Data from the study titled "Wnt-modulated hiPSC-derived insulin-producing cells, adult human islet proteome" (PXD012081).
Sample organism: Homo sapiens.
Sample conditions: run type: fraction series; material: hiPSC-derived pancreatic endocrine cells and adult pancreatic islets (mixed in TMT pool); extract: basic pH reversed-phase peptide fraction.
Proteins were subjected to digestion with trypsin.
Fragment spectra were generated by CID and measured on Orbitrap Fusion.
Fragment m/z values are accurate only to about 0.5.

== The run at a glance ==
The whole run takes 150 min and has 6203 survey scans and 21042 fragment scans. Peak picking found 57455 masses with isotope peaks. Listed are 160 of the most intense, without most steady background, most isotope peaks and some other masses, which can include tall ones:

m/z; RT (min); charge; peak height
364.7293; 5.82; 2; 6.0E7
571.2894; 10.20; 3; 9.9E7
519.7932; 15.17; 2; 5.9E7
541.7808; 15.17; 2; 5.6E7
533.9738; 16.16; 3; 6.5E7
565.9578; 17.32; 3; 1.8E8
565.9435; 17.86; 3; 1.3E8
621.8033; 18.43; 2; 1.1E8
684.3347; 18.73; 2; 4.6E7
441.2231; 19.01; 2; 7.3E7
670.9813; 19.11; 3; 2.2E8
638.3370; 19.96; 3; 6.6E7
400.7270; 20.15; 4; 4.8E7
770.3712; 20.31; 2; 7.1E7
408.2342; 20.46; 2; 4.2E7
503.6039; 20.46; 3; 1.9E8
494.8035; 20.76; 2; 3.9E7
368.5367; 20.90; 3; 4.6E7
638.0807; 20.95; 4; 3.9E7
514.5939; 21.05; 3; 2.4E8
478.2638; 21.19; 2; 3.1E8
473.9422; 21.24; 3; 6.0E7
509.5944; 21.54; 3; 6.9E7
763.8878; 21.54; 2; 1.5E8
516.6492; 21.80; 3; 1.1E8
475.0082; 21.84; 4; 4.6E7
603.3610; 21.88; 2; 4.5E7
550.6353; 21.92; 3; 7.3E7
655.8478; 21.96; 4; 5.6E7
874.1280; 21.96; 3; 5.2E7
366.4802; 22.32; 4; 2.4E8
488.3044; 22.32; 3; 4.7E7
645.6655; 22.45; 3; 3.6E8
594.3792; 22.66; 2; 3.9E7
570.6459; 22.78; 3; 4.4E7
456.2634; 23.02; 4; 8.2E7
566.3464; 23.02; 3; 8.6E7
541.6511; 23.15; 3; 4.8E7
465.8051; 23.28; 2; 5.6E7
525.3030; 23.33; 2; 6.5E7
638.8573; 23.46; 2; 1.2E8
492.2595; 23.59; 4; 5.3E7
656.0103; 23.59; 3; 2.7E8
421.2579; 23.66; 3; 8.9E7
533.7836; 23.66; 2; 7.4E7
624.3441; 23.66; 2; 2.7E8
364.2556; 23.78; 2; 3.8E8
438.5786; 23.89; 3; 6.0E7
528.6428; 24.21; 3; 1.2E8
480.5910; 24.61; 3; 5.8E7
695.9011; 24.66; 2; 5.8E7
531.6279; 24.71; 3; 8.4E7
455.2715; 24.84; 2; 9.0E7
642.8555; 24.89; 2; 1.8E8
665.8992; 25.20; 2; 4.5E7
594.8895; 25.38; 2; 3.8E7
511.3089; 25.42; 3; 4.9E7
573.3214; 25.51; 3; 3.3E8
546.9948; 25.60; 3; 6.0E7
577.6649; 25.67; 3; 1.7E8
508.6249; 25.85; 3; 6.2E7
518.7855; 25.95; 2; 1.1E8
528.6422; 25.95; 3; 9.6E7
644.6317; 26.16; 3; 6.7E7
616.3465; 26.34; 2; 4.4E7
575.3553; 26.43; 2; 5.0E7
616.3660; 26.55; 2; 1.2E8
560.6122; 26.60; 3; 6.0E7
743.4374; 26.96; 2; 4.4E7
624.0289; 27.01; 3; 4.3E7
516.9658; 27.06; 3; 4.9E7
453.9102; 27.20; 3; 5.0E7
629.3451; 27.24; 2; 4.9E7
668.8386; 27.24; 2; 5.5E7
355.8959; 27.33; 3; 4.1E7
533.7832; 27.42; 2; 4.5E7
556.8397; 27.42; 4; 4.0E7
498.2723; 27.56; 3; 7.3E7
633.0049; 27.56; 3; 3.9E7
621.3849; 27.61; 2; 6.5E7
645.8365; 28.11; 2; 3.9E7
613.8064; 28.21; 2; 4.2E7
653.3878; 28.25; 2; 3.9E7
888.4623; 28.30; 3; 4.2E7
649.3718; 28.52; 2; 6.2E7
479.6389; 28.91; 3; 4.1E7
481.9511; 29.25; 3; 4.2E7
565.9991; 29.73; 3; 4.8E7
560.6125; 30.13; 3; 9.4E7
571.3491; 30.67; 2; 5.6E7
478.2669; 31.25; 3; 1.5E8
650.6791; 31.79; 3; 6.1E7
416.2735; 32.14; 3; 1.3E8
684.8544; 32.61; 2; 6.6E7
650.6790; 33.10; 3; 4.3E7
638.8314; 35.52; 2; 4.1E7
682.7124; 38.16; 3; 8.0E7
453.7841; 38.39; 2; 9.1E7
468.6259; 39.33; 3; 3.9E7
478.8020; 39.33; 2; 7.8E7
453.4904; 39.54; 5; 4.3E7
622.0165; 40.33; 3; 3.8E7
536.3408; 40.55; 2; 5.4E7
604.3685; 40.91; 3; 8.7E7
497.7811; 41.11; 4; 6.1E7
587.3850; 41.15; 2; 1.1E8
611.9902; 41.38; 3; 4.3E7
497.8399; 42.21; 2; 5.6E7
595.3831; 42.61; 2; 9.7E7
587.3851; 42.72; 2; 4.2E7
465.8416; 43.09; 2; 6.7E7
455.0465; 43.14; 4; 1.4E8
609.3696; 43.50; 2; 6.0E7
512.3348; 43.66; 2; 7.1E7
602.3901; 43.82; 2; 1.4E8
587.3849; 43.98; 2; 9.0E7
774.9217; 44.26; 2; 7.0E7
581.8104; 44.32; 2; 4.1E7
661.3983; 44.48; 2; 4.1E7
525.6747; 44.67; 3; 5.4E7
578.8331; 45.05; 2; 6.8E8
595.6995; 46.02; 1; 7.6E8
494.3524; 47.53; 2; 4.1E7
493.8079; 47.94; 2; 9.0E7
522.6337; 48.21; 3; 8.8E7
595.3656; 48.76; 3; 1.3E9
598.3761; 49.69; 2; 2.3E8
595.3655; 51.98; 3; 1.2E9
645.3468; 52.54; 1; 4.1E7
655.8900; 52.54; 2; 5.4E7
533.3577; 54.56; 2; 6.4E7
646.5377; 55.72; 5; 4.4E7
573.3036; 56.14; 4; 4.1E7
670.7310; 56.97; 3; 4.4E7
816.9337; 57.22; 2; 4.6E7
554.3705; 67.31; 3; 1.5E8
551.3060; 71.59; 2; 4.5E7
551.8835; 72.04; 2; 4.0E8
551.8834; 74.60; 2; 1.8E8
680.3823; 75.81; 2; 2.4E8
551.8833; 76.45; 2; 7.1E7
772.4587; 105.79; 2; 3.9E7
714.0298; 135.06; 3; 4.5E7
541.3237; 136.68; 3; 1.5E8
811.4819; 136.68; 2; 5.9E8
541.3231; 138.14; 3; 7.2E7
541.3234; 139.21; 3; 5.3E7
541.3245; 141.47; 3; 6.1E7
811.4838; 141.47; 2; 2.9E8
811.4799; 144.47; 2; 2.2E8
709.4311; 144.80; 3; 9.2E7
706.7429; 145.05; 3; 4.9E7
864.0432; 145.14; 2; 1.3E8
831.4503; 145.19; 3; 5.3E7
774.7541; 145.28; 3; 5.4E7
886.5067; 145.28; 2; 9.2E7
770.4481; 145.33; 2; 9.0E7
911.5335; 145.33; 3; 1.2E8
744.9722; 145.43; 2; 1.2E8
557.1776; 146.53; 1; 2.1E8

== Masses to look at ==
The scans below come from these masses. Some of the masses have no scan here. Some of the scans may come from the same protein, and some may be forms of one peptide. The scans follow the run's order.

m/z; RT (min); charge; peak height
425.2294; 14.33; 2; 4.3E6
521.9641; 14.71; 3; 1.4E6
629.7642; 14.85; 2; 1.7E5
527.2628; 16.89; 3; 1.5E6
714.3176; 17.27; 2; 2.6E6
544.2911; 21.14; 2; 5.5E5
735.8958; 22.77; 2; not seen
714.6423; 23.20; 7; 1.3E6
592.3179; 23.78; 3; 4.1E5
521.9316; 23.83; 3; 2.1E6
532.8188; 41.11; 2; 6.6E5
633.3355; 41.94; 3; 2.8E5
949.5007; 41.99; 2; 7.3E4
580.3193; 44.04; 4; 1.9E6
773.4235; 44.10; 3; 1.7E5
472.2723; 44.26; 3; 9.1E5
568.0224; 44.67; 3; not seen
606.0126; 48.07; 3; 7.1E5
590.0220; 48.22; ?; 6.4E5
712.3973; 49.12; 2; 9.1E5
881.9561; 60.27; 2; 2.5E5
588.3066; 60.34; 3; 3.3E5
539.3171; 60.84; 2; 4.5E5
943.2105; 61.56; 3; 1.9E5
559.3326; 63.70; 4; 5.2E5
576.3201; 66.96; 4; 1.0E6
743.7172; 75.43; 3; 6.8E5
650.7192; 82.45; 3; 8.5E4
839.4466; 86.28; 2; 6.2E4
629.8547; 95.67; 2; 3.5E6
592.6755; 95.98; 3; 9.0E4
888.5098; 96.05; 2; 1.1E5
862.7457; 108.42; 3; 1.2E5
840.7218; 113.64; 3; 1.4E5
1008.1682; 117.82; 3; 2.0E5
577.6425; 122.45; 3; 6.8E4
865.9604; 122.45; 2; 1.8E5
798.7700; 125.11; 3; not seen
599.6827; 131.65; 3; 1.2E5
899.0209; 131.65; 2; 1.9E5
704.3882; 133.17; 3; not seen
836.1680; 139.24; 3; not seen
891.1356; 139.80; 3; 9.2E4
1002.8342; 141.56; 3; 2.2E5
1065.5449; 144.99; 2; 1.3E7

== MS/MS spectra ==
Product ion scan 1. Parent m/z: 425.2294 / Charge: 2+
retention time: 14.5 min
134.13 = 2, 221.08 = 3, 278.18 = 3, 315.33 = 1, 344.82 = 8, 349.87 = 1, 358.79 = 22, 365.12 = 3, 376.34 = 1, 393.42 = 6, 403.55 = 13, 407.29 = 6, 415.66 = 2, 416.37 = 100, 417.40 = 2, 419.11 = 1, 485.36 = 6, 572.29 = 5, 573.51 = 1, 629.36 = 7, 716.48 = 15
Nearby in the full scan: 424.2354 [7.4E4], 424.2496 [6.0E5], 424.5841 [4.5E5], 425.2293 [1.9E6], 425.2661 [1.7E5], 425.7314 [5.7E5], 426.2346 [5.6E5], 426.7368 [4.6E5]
Identified fragments: none made
Proposed peptide: no reliable match

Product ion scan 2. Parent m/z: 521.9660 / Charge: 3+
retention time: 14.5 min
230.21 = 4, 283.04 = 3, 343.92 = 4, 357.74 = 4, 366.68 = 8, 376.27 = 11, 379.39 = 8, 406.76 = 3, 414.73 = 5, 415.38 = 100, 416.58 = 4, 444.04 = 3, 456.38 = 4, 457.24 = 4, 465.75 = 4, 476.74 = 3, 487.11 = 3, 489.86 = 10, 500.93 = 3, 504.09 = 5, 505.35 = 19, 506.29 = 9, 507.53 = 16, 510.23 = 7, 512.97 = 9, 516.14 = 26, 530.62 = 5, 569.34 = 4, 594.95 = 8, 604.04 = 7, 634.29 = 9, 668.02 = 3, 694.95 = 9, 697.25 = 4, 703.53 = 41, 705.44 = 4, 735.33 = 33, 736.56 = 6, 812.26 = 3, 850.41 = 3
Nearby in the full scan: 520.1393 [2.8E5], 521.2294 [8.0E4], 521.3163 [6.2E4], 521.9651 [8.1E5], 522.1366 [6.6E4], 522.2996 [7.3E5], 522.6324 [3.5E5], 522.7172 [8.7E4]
Identified fragments: 376.27 = y1 +K(+229.16), 505.35 = y2 +E, 634.29 = y3 +E, 735.33 = y4 +T, 850.41 = y5 +D, 489.86 = y6²⁺ +Q, 357.74 = b4²⁺, 415.38 = b5²⁺ +D, 465.75 = b6²⁺ +T, 594.95 = b8²⁺ +EE, 569.34 = b3-NH3, 516.14 = precursor-H2O³⁺, 506.29 = y2 M+1
Proposed peptide: (+229.16)-RSLQDTEEK(+229.16) 0.90

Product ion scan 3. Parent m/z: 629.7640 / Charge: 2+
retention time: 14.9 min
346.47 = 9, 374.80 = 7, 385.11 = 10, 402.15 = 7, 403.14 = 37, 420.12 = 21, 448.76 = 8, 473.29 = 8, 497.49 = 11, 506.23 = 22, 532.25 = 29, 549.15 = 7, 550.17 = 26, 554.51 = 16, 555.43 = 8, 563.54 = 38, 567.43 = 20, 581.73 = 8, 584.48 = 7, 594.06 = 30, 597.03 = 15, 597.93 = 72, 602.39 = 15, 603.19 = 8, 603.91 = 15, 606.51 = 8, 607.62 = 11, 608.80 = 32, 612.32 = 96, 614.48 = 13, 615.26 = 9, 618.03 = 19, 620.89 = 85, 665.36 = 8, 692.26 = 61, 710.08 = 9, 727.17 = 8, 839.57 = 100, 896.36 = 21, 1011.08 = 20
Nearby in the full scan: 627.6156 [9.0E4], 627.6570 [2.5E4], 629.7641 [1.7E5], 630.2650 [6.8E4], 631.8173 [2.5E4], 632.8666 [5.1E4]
Identified fragments: 420.12 = y4, 727.17 = y6 +C(+57.02)F, 532.25 = b3 +(+229.16)-STN, 692.26 = b4 +C(+57.02), 896.36 = b6 +FG, 402.15 = y4-H2O, 549.15 = y5-H2O, 550.17 = y5-NH3, 710.08 = y6-NH3, 620.89 = precursor-H2O²⁺
Proposed peptide: (+229.16)-STNC(+57.02)FGDND 0.99

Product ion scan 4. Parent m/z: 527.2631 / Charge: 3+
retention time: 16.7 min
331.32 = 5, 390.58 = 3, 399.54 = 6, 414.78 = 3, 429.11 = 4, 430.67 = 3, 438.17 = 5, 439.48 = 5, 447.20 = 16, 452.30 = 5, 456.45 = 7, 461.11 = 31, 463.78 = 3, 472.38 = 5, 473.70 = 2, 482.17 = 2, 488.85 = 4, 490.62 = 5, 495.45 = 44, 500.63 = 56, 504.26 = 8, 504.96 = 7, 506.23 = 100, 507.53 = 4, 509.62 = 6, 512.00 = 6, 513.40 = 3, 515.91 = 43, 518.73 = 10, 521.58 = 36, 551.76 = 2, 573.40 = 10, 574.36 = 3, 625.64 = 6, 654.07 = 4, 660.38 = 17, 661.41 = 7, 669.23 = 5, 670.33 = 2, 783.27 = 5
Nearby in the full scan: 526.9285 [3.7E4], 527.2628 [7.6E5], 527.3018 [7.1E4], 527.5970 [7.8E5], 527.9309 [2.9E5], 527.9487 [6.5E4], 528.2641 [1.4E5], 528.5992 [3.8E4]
Identified fragments: 573.40 = y5, 660.38 = y6 +S, 456.45 = y8²⁺ +NH, 669.23 = b3 +(+229.16)-YM(+15.99)E, 783.27 = b4 +N, 461.11 = b5²⁺ +H, 504.26 = b6²⁺ +S, 447.20 = y8-H2O²⁺, 495.45 = b6-H2O²⁺, 521.58 = precursor-H2O³⁺, 574.36 = y5 M+1, 661.41 = y6 M+1, 670.33 = b3 M+1
Proposed peptide: (+229.16)-YM(+15.99)ENHSIEGVR 0.99

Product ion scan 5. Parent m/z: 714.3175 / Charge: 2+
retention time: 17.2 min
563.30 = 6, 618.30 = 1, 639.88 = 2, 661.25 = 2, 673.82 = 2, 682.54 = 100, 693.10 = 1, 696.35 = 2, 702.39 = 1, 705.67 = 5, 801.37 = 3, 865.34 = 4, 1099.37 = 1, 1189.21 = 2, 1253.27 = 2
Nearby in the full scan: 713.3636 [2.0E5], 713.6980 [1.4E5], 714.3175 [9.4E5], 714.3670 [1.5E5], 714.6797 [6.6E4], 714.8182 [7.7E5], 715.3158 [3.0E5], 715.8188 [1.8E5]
Identified fragments: 563.30 = y4, 865.34 = b5, 1253.27 = b8 +C(+57.02)LD
Proposed peptide: (+229.16)-VNC(+57.02)M(+15.99)DC(+57.02)LDR 0.90

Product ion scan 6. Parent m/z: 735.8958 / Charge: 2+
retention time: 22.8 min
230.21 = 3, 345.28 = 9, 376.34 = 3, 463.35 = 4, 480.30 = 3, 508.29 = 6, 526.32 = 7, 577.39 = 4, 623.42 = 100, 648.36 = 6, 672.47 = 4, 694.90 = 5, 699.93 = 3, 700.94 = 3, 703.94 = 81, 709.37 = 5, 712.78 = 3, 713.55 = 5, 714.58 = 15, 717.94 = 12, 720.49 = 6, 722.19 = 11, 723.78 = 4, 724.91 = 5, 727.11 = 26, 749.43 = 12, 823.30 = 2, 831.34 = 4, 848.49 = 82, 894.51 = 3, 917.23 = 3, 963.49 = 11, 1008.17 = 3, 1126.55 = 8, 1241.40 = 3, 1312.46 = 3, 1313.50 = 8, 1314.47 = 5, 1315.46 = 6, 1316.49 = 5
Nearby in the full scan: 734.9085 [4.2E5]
Identified fragments: 376.34 = y1 +K(+229.16), 463.35 = y2 +S, 577.39 = y3 +N, 648.36 = y4 +A, 749.43 = y5 +T, 848.49 = y6 +V, 963.49 = y7 +N(+0.98), 1126.55 = y8 +Y, 345.28 = b1 +(+229.16)-D, 508.29 = b2 +Y, 623.42 = b3 +N(+0.98), 722.19 = b4 +V, 823.30 = b5 +T, 894.51 = b6 +A, 480.30 = a2, 727.11 = precursor-H2O²⁺
Proposed peptide: (+229.16)-DYN(+0.98)VTANSK(+229.16) 0.99

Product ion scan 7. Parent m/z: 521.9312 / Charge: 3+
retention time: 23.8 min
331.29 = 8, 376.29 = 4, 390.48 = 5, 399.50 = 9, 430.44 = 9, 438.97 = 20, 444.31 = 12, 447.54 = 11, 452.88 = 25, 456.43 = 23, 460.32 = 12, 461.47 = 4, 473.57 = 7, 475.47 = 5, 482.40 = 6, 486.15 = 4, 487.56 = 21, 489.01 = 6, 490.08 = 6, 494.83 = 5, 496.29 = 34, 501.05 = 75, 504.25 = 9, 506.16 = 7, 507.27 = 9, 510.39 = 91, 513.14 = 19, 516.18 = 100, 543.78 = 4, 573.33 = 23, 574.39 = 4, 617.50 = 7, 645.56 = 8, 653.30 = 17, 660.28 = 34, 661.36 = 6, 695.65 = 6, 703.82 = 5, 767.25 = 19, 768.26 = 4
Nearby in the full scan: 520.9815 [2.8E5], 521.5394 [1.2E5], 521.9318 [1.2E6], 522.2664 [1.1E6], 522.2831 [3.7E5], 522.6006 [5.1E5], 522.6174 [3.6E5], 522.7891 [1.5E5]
Relative to scan 4, this peptide measures about 16.00 Da lighter. Recurring here: scan 4's y5, y6 and y8²⁺. Moved by the same mass, divided by the ion's charge: scan 4's b3 to 653.30, b4 to 767.25, b5²⁺ to 452.88.
Identified fragments: 331.29 = y3 +GVR, 460.32 = y4 +E, 573.33 = y5 +I, 660.28 = y6 +S, 399.50 = y7²⁺ +H, 456.43 = y8²⁺ +N, 653.30 = b3 +(+229.16)-YME, 767.25 = b4 +N, 452.88 = b5²⁺ +H, 617.50 = b8²⁺ +SIE, 506.16 = b2-H2O, 496.29 = a2 or b6²⁺, 516.18 = precursor-H2O³⁺, 461.47 = y4 M+1, 574.39 = y5 M+1, 661.36 = y6 M+1, 768.26 = b4 M+1
Proposed peptide: (+229.16)-YMENHSIEGVR 0.99

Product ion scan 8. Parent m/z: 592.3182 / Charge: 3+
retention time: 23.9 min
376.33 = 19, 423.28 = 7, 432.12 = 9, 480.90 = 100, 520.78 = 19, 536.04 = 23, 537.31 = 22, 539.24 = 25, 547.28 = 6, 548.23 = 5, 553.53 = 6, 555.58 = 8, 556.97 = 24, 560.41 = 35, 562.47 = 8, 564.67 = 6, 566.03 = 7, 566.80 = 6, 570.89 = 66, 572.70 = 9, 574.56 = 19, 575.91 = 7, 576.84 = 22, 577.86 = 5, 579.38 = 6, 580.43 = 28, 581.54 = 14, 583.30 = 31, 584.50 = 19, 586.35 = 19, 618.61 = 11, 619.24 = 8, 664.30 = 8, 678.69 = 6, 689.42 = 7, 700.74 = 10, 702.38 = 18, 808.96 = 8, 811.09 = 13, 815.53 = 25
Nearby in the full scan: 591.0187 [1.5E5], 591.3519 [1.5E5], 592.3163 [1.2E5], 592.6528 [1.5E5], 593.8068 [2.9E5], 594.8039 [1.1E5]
Identified fragments: 376.33 = y1 +K(+229.16), 539.24 = y2 +Y, 702.38 = y3 +Y, 815.53 = y4 +I, 423.28 = b5²⁺, 480.90 = b6²⁺ +D, 537.31 = b7²⁺ +I, 700.74 = b9²⁺ +YY, 586.35 = precursor-H2O³⁺
Proposed peptide: (+229.16)-RSENEDIYYK(+229.16) 0.99

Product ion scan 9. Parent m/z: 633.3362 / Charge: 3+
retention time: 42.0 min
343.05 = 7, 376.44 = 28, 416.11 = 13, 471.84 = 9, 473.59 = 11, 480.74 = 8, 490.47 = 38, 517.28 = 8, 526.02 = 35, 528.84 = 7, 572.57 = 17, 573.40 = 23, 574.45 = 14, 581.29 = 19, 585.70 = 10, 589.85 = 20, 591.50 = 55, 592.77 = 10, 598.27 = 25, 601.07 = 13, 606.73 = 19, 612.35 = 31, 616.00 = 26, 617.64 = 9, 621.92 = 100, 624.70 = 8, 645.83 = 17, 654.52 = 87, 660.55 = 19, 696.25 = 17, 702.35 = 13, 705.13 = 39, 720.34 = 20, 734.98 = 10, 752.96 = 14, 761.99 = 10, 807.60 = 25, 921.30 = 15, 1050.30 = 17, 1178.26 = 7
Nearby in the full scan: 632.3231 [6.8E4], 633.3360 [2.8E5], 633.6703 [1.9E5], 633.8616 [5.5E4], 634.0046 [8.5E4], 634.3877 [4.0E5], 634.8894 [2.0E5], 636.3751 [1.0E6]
Identified fragments: 376.44 = y1 +K(+229.16), 490.47 = y2 +N, 591.50 = y3 +T, 573.40 = b3 +(+229.16)-ETL, 660.55 = b4 +S, 807.60 = b5 +F, 526.02 = b7²⁺ +NE, 589.85 = b8²⁺ +Q, 654.52 = b9²⁺ +E, 705.13 = b10²⁺ +T, 752.96 = b11-H2O²⁺, 720.34 = y10²⁺ or y4
Proposed peptide: (+229.16)-ETLSFNEQETNK(+229.16) 0.99

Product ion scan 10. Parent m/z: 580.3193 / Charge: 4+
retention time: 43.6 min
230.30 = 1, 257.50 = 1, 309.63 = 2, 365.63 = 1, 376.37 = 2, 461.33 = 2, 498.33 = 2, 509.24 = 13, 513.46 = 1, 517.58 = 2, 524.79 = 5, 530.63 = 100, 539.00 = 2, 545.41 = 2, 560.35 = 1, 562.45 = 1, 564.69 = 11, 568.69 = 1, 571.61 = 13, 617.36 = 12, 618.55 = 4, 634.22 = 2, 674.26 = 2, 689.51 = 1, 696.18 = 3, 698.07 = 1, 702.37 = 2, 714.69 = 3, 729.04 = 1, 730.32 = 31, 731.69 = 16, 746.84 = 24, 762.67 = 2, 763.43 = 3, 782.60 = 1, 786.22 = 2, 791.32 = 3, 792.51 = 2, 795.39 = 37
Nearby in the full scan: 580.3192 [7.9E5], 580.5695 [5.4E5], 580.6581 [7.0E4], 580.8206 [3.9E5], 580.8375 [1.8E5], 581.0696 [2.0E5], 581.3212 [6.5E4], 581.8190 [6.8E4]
Identified fragments: 376.37 = y1 +K(+229.16), 634.22 = y8²⁺, 746.84 = y10²⁺ +PQ, 498.33 = y10³⁺, 795.39 = y11²⁺ +P, 530.63 = y11³⁺, 617.36 = b4, 730.32 = b5 +L, 618.55 = b4 M+1
Proposed peptide: (+229.16)-AC(+57.02)VGLPPQNHM(+15.99)LLEHK(+229.16) 0.99

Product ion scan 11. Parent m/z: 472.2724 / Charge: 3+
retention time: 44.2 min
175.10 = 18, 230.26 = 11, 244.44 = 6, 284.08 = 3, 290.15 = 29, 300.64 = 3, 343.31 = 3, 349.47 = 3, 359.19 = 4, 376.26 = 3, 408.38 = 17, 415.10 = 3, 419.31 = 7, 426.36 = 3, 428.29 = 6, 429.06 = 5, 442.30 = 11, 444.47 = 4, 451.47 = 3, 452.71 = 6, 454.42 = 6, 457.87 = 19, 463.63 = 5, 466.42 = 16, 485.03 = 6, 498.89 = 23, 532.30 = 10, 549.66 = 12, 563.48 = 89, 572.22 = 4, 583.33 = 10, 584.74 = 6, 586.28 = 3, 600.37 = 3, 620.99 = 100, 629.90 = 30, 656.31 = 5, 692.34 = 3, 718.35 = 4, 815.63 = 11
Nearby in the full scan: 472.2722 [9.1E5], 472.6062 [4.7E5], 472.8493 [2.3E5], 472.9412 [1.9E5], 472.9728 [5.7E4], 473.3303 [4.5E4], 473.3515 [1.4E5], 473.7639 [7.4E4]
Identified fragments: 175.10 = y1 +R, 290.15 = y2 +D, 419.31 = y3 +E, 532.30 = y4 +L, 718.35 = y5 +W, 408.38 = y6²⁺ +P, 600.37 = b3 +(+229.16)-RTI, 349.47 = b4²⁺ +P, 442.30 = b5²⁺ +W, 498.89 = b6²⁺ +L, 563.48 = b7²⁺ +E, 620.99 = b8²⁺ +D, 583.33 = b3-NH3, 466.42 = precursor-H2O³⁺
Proposed peptide: (+229.16)-RTIPWLEDR 0.99

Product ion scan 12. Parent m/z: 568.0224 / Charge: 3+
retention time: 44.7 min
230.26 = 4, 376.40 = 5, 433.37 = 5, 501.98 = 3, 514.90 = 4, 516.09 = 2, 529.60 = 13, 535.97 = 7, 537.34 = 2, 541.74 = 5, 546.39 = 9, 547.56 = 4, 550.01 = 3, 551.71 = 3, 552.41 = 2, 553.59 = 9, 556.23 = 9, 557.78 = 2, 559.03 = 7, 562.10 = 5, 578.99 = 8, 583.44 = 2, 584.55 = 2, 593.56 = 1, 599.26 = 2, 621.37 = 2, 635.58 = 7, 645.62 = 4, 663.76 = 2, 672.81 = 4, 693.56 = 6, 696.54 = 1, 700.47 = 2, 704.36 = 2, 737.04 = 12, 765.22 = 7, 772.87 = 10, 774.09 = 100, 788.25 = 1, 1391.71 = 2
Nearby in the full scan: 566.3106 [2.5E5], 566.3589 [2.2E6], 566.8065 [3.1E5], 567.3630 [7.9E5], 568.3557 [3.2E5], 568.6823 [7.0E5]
Identified fragments: 376.40 = y1 +K(+229.16), 433.37 = y2 +G, 546.39 = y3 +L, 645.62 = y4 +V, 501.98 = y5²⁺ +K(+229.16), 583.44 = y6²⁺ +Y, 693.56 = y8²⁺ +GY, 537.34 = b3 +(+229.16)-SGY, 700.47 = b4 +Y, 529.60 = b5²⁺ +K(+229.16), 578.99 = b6²⁺ +V, 635.58 = b7²⁺ +L, 562.10 = precursor-H2O³⁺, 547.56 = y3 M+1
Proposed peptide: (+229.16)-SGYYK(+229.16)VLGK(+229.16) 0.99

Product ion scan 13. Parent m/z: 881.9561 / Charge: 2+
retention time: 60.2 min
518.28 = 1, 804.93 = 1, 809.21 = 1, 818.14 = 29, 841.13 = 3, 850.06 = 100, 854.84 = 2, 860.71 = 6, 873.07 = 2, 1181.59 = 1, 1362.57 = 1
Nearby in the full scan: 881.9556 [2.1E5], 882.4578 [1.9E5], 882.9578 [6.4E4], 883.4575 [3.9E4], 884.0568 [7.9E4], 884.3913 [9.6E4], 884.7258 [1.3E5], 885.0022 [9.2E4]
Identified fragments: 518.28 = b3 +(+229.16)-SSN
Proposed peptide: (+229.16)-SSNPM(+15.99)M(+15.99)VLQLPER 0.90

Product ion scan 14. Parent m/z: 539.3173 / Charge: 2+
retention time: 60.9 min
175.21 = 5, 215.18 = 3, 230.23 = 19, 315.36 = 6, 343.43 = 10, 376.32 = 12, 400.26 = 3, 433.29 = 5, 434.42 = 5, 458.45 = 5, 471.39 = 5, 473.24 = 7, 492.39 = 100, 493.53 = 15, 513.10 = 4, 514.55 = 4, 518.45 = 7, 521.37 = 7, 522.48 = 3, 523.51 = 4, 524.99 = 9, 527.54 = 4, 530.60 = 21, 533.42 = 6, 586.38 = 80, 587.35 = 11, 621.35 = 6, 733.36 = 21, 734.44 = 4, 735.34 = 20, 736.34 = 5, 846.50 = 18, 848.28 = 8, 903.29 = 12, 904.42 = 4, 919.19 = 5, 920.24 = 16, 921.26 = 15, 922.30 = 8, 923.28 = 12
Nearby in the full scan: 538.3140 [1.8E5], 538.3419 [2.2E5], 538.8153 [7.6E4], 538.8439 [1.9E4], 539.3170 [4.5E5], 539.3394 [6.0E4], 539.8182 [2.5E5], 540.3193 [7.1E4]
Identified fragments: 175.21 = y1 +R, 492.39 = y4 +FIG, 735.34 = y7 +GAD, 343.43 = b1 +(+229.16)-L, 400.26 = b2 +G, 471.39 = b3 +A, 586.38 = b4 +D, 733.36 = b5 +F, 846.50 = b6 +I, 903.29 = b7 +G, 215.18 = y2-NH3, 315.36 = a1, 530.60 = precursor-H2O²⁺, 493.53 = y4 M+1, 587.35 = b4 M+1, 734.44 = b5 M+1, 736.34 = y7 M+1, 904.42 = b7 M+1
Proposed peptide: (+229.16)-LGADFIGR 0.99

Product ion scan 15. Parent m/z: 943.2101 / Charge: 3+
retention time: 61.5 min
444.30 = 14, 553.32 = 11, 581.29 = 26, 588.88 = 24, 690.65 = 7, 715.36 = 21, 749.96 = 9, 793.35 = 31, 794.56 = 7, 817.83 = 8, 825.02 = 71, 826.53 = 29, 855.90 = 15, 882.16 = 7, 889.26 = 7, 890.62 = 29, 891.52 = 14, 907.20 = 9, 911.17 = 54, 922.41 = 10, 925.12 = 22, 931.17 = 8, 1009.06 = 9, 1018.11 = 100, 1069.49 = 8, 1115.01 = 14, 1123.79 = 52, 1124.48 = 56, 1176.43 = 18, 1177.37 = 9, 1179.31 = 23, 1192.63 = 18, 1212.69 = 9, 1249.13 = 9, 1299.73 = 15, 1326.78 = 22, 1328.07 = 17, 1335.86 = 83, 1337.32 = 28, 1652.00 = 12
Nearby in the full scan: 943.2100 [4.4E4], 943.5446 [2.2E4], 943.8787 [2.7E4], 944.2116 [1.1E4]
Identified fragments: 1176.43 = y5, 825.02 = y7²⁺ +K(+229.16)D, 882.16 = y8²⁺ +D, 1018.11 = y11²⁺ +LGT, 1124.48 = y13²⁺ +PD, 749.96 = y13³⁺, 1192.63 = y14²⁺ +H, 1249.13 = y15²⁺ +L, 444.30 = b2 +(+229.16)-TL, 581.29 = b3 +H, 793.35 = b5 +PD, 1179.31 = b9, 1652.00 = b11 +K(+229.16)D, 826.53 = b11²⁺, 1069.49 = b13²⁺ +K(+229.16)E, 1009.06 = y11-H2O²⁺, 1115.01 = y13-H2O²⁺, 553.32 = a3, 588.88 = y8³⁺ or y5²⁺, 817.83 = b11-NH3²⁺ or b11-H2O²⁺, 1177.37 = y5 M+1
Proposed peptide: (+229.16)-TLHPDLGTDK(+229.16)DK(+229.16)EQWK(+229.16) 0.99

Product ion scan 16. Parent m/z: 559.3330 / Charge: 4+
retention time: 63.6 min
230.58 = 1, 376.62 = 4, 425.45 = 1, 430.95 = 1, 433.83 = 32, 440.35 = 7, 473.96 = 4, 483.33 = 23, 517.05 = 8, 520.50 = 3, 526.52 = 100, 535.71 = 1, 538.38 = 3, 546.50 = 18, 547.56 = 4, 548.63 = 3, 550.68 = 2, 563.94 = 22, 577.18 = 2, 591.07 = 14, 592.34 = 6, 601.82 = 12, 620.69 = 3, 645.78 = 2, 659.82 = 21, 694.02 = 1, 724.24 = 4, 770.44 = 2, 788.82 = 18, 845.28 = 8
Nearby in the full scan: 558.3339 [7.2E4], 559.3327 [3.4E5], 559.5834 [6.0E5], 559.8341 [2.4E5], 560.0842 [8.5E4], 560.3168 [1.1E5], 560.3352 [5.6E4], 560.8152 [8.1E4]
Identified fragments: 376.62 = y1 +K(+229.16), 546.50 = y3 +IG, 591.07 = b8²⁺, 440.35 = b9³⁺ +H, 724.24 = b10²⁺ +E, 483.33 = b10³⁺, 845.28 = b12²⁺ +EI, 563.94 = b12³⁺, 601.82 = b13³⁺ +I, 620.69 = b14³⁺ +G, 659.82 = y4 or b9²⁺, 788.82 = y5 or b11²⁺, 547.56 = y3 M+1
Proposed peptide: (+229.16)-LRPVPPYQHEEIIGK(+229.16) 0.99

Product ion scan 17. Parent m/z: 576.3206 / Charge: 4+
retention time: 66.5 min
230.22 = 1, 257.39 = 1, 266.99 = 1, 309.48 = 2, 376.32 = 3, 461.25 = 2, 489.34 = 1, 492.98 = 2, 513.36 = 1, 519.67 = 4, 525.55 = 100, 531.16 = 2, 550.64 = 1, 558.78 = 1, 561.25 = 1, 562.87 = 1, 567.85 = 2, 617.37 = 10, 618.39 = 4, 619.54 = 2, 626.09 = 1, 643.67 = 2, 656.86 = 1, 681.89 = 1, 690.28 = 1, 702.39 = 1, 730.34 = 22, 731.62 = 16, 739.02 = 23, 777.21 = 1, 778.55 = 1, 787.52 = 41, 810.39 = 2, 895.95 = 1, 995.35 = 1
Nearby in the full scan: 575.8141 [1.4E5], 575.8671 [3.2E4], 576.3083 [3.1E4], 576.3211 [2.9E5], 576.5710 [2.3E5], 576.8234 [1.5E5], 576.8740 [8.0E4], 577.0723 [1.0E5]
Against scan 10, the neutral mass is about 15.99 Da lighter. Shared peaks include scan 10's b4, b5 and y1. Moved by the same mass, divided by the ion's charge: scan 10's y10³⁺ to 492.98.
Identified fragments: 376.32 = y1 +K(+229.16), 492.98 = y10³⁺, 617.37 = b4, 730.34 = b5 +L, 618.39 = b4 M+1
Proposed peptide: (+229.16)-AC(+57.02)VGLPPQNHMLLEHK(+229.16) 0.90

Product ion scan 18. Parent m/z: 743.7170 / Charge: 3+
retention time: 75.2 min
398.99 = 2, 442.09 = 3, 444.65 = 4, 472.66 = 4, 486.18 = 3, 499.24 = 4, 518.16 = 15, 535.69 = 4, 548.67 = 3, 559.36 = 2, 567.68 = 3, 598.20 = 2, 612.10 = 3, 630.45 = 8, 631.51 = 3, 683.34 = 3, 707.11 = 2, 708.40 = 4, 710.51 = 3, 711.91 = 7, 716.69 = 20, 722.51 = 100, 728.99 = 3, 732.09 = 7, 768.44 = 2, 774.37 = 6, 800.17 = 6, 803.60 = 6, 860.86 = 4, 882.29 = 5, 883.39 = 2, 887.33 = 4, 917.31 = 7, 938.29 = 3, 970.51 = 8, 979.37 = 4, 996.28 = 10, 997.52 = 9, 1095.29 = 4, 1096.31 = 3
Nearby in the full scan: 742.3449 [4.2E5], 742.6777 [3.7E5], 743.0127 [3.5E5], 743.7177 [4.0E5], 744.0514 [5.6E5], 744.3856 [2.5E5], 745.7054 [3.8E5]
Identified fragments: 559.36 = y5, 630.45 = y6 +A, 774.37 = b5, 518.16 = b7²⁺ +IM(+15.99), 631.51 = y6 M+1
Proposed peptide: (+229.16)-LSSPC(+57.02)IM(+15.99)VVN(+0.98)HDASSIPR 0.50; or (+229.16)-LSSPC(+57.02)IM(+15.99)VVNHDASSIPR as its M+1 isotope 0.30; or none of these 0.20

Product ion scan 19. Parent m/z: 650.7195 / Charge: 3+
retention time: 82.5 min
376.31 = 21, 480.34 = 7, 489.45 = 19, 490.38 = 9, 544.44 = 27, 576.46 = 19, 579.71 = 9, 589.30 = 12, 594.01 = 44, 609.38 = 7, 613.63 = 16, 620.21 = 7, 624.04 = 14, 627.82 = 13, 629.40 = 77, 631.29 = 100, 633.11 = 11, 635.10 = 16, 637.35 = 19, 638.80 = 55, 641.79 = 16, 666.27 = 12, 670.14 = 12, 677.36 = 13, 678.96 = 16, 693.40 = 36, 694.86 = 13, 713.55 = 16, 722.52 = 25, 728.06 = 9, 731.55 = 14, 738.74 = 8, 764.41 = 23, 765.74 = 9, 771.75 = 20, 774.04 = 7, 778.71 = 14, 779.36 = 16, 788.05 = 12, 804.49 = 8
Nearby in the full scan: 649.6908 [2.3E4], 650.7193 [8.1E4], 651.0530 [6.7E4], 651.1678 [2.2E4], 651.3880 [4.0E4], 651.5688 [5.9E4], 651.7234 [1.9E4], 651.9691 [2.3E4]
Identified fragments: 376.31 = y1 +K(+229.16), 489.45 = y2 +L, 576.46 = y3 +S, 677.36 = y4 +T, 764.41 = y5 +S, 629.40 = y10²⁺, 804.49 = y13²⁺ +HVN, 480.34 = b2 +(+229.16)-IH, 693.40 = b4 +VN, 544.44 = b8²⁺, 594.01 = b9²⁺ +V, 637.35 = b10²⁺ +S, 731.55 = b12²⁺ +TS, 788.05 = b13²⁺ +L
Proposed peptide: (+229.16)-IHVNPPAEVSTSLK(+229.16) 0.99

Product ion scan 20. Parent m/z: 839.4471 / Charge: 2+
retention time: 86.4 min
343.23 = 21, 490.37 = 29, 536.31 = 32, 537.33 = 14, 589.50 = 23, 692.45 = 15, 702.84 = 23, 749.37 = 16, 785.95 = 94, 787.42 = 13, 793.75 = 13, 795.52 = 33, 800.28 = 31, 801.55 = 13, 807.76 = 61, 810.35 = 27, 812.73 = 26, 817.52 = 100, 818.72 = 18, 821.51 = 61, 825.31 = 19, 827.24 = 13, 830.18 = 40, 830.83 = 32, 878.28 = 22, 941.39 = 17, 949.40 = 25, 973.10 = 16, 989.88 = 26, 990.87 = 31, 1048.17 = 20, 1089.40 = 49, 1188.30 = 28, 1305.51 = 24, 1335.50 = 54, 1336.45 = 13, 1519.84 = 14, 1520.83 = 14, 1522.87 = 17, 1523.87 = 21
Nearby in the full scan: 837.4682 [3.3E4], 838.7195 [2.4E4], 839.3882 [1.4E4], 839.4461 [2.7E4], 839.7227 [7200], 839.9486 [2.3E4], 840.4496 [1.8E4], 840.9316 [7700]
Identified fragments: 800.28 = y7, 1089.40 = y9 +C(+57.02)E, 1188.30 = y10 +V, 1335.50 = y11 +F, 343.23 = b1 +(+229.16)-L, 490.37 = b2 +F, 589.50 = b3 +V, 749.37 = b4 +C(+57.02), 878.28 = b5 +E, 949.40 = b6 +A, 1305.51 = b9 +VQE, 536.31 = y9-H2O²⁺, 830.18 = precursor-H2O²⁺, 1336.45 = y11 M+1
Proposed peptide: (+229.16)-LFVC(+57.02)EAVQETPR 0.99

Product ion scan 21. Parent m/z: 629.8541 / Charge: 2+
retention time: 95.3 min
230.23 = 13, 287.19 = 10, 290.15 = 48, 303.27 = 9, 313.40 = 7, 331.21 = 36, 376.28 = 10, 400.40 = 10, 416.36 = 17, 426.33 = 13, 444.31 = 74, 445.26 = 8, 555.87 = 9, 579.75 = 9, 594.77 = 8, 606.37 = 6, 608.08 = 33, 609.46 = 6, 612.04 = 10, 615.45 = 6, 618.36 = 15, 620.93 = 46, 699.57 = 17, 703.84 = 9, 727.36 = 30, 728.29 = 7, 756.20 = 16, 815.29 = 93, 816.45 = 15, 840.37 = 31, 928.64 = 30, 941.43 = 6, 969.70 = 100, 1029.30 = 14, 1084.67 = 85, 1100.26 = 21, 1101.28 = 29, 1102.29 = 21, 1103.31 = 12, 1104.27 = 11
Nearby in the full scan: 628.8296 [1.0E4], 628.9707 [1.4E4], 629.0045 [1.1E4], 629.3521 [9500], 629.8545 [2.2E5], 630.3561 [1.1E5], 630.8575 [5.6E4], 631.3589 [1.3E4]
Identified fragments: 290.15 = y2 +DR, 815.29 = y6, 928.64 = y7 +I, 331.21 = b1 +(+229.16)-T, 444.31 = b2 +I, 727.36 = b4 +PW, 840.37 = b5 +L, 969.70 = b6 +E, 1084.67 = b7 +D, 426.33 = b2-H2O, 303.27 = a1, 416.36 = a2, 941.43 = a6, 620.93 = precursor-H2O²⁺, 445.26 = b2 M+1, 728.29 = b4 M+1, 816.45 = y6 M+1
Proposed peptide: (+229.16)-TIPWLEDR 0.99

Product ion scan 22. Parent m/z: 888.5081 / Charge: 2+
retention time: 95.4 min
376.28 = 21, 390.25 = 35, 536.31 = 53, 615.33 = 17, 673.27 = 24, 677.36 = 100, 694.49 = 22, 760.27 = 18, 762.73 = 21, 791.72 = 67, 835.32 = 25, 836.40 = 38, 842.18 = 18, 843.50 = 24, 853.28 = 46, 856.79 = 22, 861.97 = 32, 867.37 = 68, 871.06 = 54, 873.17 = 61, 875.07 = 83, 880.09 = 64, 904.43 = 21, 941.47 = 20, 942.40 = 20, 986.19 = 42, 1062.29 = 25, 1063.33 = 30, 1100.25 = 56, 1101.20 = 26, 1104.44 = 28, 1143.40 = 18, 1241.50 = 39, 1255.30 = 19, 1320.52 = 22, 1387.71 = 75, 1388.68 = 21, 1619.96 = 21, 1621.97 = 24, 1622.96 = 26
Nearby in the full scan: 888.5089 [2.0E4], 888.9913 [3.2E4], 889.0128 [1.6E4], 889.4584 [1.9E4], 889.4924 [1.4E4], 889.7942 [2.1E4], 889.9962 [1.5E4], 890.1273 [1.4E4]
Identified fragments: 376.28 = y1 +K(+229.16), 536.31 = y2 +C(+57.02), 835.32 = y5 +ALD, 1062.29 = y8 +GAV, 615.33 = b4, 842.18 = b7 +VGA, 941.47 = b8 +V, 1143.40 = y9-H2O
Proposed peptide: (+229.16)-NLGTVGAVALDC(+57.02)K(+229.16) 0.90

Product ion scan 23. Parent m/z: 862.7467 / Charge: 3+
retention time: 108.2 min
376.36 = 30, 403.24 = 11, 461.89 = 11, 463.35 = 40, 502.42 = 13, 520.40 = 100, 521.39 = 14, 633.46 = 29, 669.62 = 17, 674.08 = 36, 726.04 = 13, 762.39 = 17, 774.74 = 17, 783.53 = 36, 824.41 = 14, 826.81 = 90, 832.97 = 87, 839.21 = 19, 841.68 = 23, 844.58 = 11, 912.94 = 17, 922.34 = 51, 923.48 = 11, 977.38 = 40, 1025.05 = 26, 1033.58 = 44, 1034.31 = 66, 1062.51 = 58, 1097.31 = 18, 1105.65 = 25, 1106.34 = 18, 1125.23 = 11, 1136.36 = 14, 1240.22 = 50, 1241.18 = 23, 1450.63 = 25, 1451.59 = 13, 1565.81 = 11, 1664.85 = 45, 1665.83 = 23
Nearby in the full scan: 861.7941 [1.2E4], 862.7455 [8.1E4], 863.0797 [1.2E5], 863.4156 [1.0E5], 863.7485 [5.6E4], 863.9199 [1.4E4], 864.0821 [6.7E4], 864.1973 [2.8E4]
Identified fragments: 376.36 = y1 +K(+229.16), 463.35 = y2 +S, 520.40 = y3 +G, 633.46 = y4 +I, 762.39 = y5 +E, 922.34 = y6 +C(+57.02), 461.89 = y6²⁺, 1136.36 = y8 +DV, 674.08 = y10²⁺ +PI, 839.21 = b5, 669.62 = b10²⁺, 1450.63 = b11 +I, 726.04 = b11²⁺, 1565.81 = b12 +D, 783.53 = b12²⁺, 1664.85 = b13 +V, 832.97 = b13²⁺, 912.94 = b14²⁺ +C(+57.02), 977.38 = b15²⁺ +E, 1034.31 = b16²⁺ +I, 1062.51 = b17²⁺ +G, 1106.34 = b18²⁺ +S, 502.42 = y3-H2O, 1025.05 = b16-H2O²⁺, 774.74 = b12-H2O²⁺ or b12-NH3²⁺, 521.39 = y3 M+1, 923.48 = y6 M+1, 1451.59 = b11 M+1, 1665.83 = b13 M+1
Proposed peptide: (+229.16)-STNC(+57.02)FGDNDPIDVC(+57.02)EIGSK(+229.16) 0.99

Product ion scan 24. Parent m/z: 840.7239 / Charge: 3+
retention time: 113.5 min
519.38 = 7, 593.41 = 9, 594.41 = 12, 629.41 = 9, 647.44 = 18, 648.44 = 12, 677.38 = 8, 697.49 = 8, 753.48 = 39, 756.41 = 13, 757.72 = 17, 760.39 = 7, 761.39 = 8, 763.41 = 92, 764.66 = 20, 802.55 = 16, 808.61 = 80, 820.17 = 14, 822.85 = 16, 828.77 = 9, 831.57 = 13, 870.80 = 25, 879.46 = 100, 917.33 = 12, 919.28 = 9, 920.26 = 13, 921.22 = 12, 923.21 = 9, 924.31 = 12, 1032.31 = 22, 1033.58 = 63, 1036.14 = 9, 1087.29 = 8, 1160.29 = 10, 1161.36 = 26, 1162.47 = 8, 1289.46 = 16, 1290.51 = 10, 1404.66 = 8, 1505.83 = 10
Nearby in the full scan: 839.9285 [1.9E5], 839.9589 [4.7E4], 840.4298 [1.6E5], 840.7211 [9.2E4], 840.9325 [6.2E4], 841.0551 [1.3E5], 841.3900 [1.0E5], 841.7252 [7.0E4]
Identified fragments: 677.38 = y5, 920.26 = y7 +NE, 697.49 = y11²⁺, 753.48 = y12²⁺ +L, 802.55 = y13²⁺ +P, 879.46 = y15²⁺ +PG, 1032.31 = y18²⁺ +TGF, 763.41 = b5, 917.33 = b7 +PG
Proposed peptide: (+229.16)-DLTGFPGPLN(+0.98)DQDNEDC(+57.02)INR 0.35; or (+229.16)-DLTGFPGPLNDQDN(+0.98)EDC(+57.02)INR 0.30; or (+229.16)-DLTGFPGPLNDQ(+0.98)DNEDC(+57.02)INR 0.10; or (+229.16)-DLTGFPGPLNDQDNEDC(+57.02)IN(+0.98)R 0.05; or none of these 0.20

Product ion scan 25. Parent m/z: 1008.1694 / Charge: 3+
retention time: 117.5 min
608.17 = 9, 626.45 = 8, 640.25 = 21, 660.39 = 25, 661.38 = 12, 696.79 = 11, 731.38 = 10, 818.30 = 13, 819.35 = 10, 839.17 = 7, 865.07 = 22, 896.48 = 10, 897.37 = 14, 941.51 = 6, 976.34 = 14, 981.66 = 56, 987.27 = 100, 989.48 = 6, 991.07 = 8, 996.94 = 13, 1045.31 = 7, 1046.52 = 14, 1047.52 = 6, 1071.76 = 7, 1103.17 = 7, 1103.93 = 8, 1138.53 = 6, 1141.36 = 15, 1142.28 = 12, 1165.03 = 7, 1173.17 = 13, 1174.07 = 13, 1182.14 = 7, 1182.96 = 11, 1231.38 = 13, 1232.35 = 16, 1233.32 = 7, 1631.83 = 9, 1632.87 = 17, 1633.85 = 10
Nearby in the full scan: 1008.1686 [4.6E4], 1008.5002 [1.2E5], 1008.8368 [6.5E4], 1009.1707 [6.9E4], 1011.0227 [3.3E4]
Identified fragments: 660.39 = y5, 731.38 = y6 +A, 818.30 = y7 +S, 1045.31 = y9 +NL, 1231.38 = y11 +GE, 1631.83 = y15, 941.51 = y17²⁺ +HL, 1141.36 = b8, 640.25 = b9²⁺ +H, 696.79 = b10²⁺ +L, 839.17 = b13²⁺ +GNN, 896.48 = b14²⁺ +D, 1046.52 = b17²⁺ +GEN, 1103.17 = b18²⁺ +L, 1182.14 = b20²⁺ +SA, 1173.17 = y21²⁺ or b20-H2O²⁺, 661.38 = y5 M+1, 1142.28 = b8 M+1
Proposed peptide: (+229.16)-TM(+15.99)SIVSYNHLGNNDGENLSAPLQFR 0.90

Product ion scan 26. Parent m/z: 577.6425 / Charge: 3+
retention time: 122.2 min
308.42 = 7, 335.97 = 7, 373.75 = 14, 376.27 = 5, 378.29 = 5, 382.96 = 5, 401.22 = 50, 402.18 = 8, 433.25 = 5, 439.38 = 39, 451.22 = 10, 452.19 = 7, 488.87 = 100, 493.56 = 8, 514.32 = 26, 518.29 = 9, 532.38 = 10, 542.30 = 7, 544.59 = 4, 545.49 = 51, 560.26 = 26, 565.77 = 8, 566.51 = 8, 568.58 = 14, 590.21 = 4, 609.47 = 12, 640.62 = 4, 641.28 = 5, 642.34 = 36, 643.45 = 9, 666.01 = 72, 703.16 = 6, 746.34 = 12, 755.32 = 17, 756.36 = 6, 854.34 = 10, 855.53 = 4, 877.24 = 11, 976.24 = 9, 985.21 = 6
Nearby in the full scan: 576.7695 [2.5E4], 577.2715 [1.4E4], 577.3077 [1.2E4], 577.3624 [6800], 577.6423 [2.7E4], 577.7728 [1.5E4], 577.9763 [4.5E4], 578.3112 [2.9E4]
Identified fragments: 401.22 = y3 +PER, 514.32 = y4 +L, 642.34 = y5 +Q, 755.32 = y6 +L, 378.29 = y6²⁺, 854.34 = y7 +V, 493.56 = y8²⁺ +M, 518.29 = b3 +(+229.16)-SSN, 746.34 = b5 +PM, 373.75 = b5²⁺, 877.24 = b6 +M, 439.38 = b6²⁺, 488.87 = b7²⁺ +V, 545.49 = b8²⁺ +L, 609.47 = b9²⁺ +Q, 666.01 = b10²⁺ +L, 376.27 = a2, 402.18 = y3 M+1, 643.45 = y5 M+1, 756.36 = y6 M+1, 855.53 = y7 M+1
Proposed peptide: (+229.16)-SSNPMMVLQLPER 0.99

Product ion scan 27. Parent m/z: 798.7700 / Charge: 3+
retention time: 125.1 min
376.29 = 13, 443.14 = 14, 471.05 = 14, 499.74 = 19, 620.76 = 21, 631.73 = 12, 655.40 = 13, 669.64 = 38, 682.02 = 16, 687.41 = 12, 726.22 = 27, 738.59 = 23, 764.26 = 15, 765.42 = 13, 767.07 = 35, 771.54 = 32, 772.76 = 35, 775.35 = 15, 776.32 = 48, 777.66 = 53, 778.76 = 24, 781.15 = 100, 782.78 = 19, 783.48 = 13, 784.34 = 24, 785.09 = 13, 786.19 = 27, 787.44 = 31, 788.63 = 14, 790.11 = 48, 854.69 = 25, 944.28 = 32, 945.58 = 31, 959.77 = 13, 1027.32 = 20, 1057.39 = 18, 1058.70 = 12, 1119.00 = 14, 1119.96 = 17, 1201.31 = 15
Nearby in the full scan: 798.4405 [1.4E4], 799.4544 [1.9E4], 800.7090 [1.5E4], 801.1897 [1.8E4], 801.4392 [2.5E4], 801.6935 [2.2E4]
Identified fragments: 687.41 = y6, 944.28 = y8 +QE, 669.64 = b9²⁺, 726.22 = b10²⁺ +L, 790.11 = b11²⁺ +Q, 854.69 = b12²⁺ +E, 781.15 = b11-H2O²⁺
Proposed peptide: (+229.16)-LFHTETLEHLQEINIATR 0.60; or none of these 0.40

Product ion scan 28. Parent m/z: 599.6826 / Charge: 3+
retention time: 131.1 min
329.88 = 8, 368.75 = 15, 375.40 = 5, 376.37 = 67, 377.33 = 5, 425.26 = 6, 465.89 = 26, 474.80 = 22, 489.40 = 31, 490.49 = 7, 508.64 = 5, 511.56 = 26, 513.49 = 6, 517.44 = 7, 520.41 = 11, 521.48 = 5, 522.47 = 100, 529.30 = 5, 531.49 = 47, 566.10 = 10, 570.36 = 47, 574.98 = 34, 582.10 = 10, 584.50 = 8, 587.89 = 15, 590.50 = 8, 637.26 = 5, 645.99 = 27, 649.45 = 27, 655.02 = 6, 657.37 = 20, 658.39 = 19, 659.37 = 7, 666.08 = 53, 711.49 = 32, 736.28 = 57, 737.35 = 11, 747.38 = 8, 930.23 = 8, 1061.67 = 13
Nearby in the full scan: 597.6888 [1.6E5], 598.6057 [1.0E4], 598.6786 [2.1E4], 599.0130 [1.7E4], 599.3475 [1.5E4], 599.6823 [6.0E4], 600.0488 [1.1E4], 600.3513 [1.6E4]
Identified fragments: 376.37 = y1 +K(+229.16), 489.40 = y2 +I, 649.45 = y3 +C(+57.02), 736.28 = y4 +S, 368.75 = y4²⁺, 425.26 = y5²⁺ +I, 529.30 = b3 +(+229.16)-SLV, 747.38 = b5 +FA, 474.80 = b7²⁺ +NS, 1061.67 = b8 +I, 531.49 = b8²⁺, 574.98 = b9²⁺ +S, 655.02 = b10²⁺ +C(+57.02), 711.49 = b11²⁺ +I, 465.89 = b7-H2O²⁺, 522.47 = b8-H2O²⁺, 566.10 = b9-H2O²⁺, 645.99 = b10-H2O²⁺, 377.33 = y1 M+1, 490.49 = y2 M+1, 737.35 = y4 M+1
Proposed peptide: (+229.16)-SLVFANSISC(+57.02)IK(+229.16) 0.99

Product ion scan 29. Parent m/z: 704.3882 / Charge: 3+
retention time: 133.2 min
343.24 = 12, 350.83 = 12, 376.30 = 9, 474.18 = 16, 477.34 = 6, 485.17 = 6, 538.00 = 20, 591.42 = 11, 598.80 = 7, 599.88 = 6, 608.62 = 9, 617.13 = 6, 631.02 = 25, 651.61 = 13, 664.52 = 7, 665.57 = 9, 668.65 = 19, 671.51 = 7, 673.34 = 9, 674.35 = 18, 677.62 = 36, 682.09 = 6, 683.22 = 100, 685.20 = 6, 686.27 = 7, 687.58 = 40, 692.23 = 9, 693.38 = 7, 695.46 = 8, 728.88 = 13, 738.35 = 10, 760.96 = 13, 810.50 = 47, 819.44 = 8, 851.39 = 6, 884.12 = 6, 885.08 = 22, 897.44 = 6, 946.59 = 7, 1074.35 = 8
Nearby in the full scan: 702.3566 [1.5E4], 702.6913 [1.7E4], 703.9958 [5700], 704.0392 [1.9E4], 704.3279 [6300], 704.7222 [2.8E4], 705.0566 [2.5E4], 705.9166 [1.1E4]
Identified fragments: 376.30 = y1 +K(+229.16), 477.34 = y2 +T, 591.42 = y3 +N, 738.35 = y4 +M(+15.99), 851.39 = y5 +L, 350.83 = b4²⁺, 946.59 = b6 +FV, 474.18 = b6²⁺, 538.00 = b7²⁺ +Q, 631.02 = b8²⁺ +W, 687.58 = b9²⁺ +L, 760.96 = b10²⁺ +M(+15.99), 683.22 = b4-NH3
Proposed peptide: (+229.16)-RAQDFVQWLM(+15.99)NTK(+229.16) 0.99

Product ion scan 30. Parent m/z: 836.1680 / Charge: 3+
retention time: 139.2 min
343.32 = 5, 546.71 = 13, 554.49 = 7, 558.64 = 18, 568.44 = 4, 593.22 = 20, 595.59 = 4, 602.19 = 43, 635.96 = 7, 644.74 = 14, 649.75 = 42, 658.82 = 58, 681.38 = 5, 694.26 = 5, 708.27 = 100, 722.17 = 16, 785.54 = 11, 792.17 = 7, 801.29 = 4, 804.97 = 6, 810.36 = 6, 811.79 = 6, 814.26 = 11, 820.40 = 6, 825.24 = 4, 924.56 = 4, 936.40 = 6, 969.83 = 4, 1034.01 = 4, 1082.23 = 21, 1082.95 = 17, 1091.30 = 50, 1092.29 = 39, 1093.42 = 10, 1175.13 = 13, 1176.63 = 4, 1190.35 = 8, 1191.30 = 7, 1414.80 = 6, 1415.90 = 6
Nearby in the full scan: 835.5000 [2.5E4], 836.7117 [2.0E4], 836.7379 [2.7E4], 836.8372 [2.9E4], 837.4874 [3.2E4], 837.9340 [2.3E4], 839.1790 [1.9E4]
Identified fragments: 681.38 = y6, 810.36 = y7 +E, 1091.30 = y10 +PAL, 546.71 = y10²⁺, 1190.35 = y11 +V, 595.59 = y11²⁺, 558.64 = b6²⁺, 602.19 = b7²⁺ +S, 658.82 = b8²⁺ +I, 1414.80 = b9 +V, 708.27 = b9²⁺, 1092.29 = y10 M+1, 1191.30 = y11 M+1, 1415.90 = b9 M+1
Proposed peptide: (+229.16)-K(+229.16)ISSIQSIVPALEIANAHR as its M+1 isotope 0.80; or (+229.16)-K(+229.16)ISSIQ(+0.98)SIVPALEIANAHR 0.10; or none of these 0.10

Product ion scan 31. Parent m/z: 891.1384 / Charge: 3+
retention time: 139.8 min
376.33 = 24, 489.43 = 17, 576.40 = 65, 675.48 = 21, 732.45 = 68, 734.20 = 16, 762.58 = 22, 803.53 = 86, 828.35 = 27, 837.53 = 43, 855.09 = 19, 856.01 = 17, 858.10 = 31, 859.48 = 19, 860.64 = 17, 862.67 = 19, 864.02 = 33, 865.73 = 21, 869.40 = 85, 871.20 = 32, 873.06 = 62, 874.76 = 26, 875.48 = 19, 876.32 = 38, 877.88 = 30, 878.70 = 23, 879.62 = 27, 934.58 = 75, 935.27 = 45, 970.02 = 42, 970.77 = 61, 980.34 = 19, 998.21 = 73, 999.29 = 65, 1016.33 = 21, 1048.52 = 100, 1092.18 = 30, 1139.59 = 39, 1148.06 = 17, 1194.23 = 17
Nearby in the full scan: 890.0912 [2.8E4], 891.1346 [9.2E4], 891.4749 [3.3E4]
Identified fragments: 376.33 = y1 +K(+229.16), 489.43 = y2 +L, 576.40 = y3 +S, 675.48 = y4 +V, 732.45 = y5 +G, 803.53 = y6 +A, 837.53 = y14²⁺, 734.20 = b12²⁺, 828.35 = b14²⁺ +GM, 935.27 = b16²⁺ +NV, 970.77 = b17²⁺ +A, 1048.52 = b19²⁺ +GV, 1092.18 = b20²⁺ +S, 1139.59 = b21-H2O²⁺
Proposed peptide: (+229.16)-GEHGDSSVPVWSGMNVAGVSLK(+229.16) 0.99

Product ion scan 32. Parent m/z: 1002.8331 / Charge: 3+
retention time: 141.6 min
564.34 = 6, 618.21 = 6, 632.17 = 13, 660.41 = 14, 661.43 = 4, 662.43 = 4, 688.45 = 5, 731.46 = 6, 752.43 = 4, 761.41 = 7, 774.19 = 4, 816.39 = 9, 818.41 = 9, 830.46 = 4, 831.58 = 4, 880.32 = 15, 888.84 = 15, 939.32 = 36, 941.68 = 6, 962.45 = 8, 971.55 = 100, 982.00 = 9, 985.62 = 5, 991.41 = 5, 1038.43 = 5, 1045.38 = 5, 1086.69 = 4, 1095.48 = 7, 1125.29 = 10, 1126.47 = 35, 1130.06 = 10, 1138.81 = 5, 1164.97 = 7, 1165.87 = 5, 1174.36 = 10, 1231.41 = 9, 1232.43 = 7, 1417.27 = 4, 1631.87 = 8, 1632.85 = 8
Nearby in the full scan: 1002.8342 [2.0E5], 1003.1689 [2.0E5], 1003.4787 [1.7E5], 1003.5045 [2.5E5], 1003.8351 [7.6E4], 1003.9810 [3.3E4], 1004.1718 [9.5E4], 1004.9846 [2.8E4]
Relative to scan 25, this peptide measures about 16.01 Da lighter. The peaks in common include that scan's y5, y6, y7, y9, y11, y15 and y17²⁺. Moved by the same mass, divided by the ion's charge: scan 25's b8 to 1125.29, b9²⁺ to 632.17, b10²⁺ to 688.45, b14²⁺ to 888.84, b17²⁺ to 1038.43.
Identified fragments: 660.41 = y5, 731.46 = y6 +A, 818.41 = y7 +S, 1045.38 = y9 +NL, 1231.41 = y11 +GE, 1631.87 = y15, 816.39 = y15²⁺, 941.68 = y17²⁺ +HL, 761.41 = b5, 1125.29 = b8 +SYN, 632.17 = b9²⁺ +H, 688.45 = b10²⁺ +L, 774.19 = b12²⁺ +GN, 888.84 = b14²⁺ +ND, 1038.43 = b17²⁺ +GEN, 1138.81 = b19²⁺ +LS, 830.46 = b6-H2O, 1174.36 = b20²⁺ or y10, 661.43 = y5 M+1, 1232.43 = y11 M+1, 1632.85 = y15 M+1
Proposed peptide: (+229.16)-TMSIVSYNHLGNNDGENLSAPLQFR 0.99

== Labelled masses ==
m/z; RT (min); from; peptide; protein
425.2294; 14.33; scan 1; not assigned; -
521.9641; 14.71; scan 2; (+229.16)-RSLQDTEEK(+229.16); GCG
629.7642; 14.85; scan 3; (+229.16)-STNC(+57.02)FGDND; PPA2
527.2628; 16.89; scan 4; (+229.16)-YM(+15.99)ENHSIEGVR; PRPF39
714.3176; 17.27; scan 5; (+229.16)-VNC(+57.02)M(+15.99)DC(+57.02)LDR; INPP5F
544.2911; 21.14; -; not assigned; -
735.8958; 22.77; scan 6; (+229.16)-DYN(+0.98)VTANSK(+229.16); LDHA
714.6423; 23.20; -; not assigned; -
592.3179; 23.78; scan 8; (+229.16)-RSENEDIYYK(+229.16); ADGRL2
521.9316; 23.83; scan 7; (+229.16)-YMENHSIEGVR; PRPF39
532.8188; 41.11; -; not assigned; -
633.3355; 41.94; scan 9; (+229.16)-ETLSFNEQETNK(+229.16); IFT140
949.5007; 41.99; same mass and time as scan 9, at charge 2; (+229.16)-ETLSFNEQETNK(+229.16); IFT140
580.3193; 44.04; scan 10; (+229.16)-AC(+57.02)VGLPPQNHM(+15.99)LLEHK(+229.16); ISYNA1
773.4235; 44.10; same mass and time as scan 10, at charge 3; (+229.16)-AC(+57.02)VGLPPQNHM(+15.99)LLEHK(+229.16); ISYNA1
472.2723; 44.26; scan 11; (+229.16)-RTIPWLEDR; ACTN4
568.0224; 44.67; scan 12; (+229.16)-SGYYK(+229.16)VLGK(+229.16); RPL27A
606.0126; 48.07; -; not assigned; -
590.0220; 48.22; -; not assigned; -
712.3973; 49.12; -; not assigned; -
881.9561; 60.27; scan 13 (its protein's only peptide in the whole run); (+229.16)-SSNPM(+15.99)M(+15.99)VLQLPER; RAE1 (rests on one peptide)
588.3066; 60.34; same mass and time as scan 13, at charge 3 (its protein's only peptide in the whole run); (+229.16)-SSNPM(+15.99)M(+15.99)VLQLPER; RAE1 (rests on one peptide)
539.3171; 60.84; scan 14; (+229.16)-LGADFIGR; ADGRL2
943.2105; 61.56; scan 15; (+229.16)-TLHPDLGTDK(+229.16)DK(+229.16)EQWK(+229.16); LDHA
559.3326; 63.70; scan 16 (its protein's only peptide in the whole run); (+229.16)-LRPVPPYQHEEIIGK(+229.16); ZNF618 (rests on one peptide)
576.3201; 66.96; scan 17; (+229.16)-AC(+57.02)VGLPPQNHMLLEHK(+229.16); ISYNA1
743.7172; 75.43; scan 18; (+229.16)-LSSPC(+57.02)IM(+15.99)VVN(+0.98)HDASSIPR (uncertain); NSUN2
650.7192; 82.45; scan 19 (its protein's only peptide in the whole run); (+229.16)-IHVNPPAEVSTSLK(+229.16); MGAT4A (rests on one peptide)
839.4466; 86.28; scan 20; (+229.16)-LFVC(+57.02)EAVQETPR; IFT140
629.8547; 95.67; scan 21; (+229.16)-TIPWLEDR; ACTN4
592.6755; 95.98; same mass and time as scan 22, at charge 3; (+229.16)-NLGTVGAVALDC(+57.02)K(+229.16); ASRGL1
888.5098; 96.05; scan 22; (+229.16)-NLGTVGAVALDC(+57.02)K(+229.16); ASRGL1
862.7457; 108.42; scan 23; (+229.16)-STNC(+57.02)FGDNDPIDVC(+57.02)EIGSK(+229.16); PPA2
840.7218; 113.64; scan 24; (+229.16)-DLTGFPGPLN(+0.98)DQDNEDC(+57.02)INR (only a guess); A2M, if the peptide is right
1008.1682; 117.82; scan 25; (+229.16)-TM(+15.99)SIVSYNHLGNNDGENLSAPLQFR; ISYNA1
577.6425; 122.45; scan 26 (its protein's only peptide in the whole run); (+229.16)-SSNPMMVLQLPER; RAE1 (rests on one peptide)
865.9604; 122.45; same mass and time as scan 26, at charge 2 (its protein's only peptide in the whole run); (+229.16)-SSNPMMVLQLPER; RAE1 (rests on one peptide)
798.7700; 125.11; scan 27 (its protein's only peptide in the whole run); (+229.16)-LFHTETLEHLQEINIATR (uncertain); ARHGEF10L, if the peptide is right (rests on one peptide)
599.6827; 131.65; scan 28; (+229.16)-SLVFANSISC(+57.02)IK(+229.16); DDX24
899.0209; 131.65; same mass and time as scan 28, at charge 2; (+229.16)-SLVFANSISC(+57.02)IK(+229.16); DDX24
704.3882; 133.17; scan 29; (+229.16)-RAQDFVQWLM(+15.99)NTK(+229.16); GCG
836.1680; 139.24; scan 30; (+229.16)-K(+229.16)ISSIQSIVPALEIANAHR as its M+1 isotope (uncertain); HSPD1
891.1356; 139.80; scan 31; (+229.16)-GEHGDSSVPVWSGMNVAGVSLK(+229.16); LDHA
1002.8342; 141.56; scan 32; (+229.16)-TMSIVSYNHLGNNDGENLSAPLQFR; ISYNA1
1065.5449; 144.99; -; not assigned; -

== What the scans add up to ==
- Scans 2 and 29: 2 peptides of Pro-glucagon (GCG, P01275). These scans cover residues 21-29 and 70-82 of its 180 residues.
- Scans 3 and 23: 2 peptides of Inorganic pyrophosphatase 2, mitochondrial (PPA2, Q9H2U2). These scans cover residues 158-176 of its 334 residues.
- Scans 6, 15 and 31: 3 peptides of L-lactate dehydrogenase A chain (LDHA, P00338). These scans cover residues 82-90 and 191-228 of its 332 residues.
- Scans 8 and 14: 2 peptides of Adhesion G protein-coupled receptor L2 (ADGRL2, O95490). These scans cover residues 736-743 and 1399-1408 of its 1459 residues.
- Scans 9 and 20: 2 peptides of Intraflagellar transport protein 140 homolog (IFT140, Q96RY7). These scans cover residues 623-634 and 660-671 of its 1462 residues.
- Scans 10, 17, 25 and 32: 2 peptides of Inositol-3-phosphate synthase 1 (ISYNA1, Q9NPH2). These scans cover residues 326-350 and 492-507 of its 558 residues.
- Scans 11 and 21: 2 peptides of Alpha-actinin-4 (ACTN4, O43707). These scans cover residues 311-319 of its 911 residues.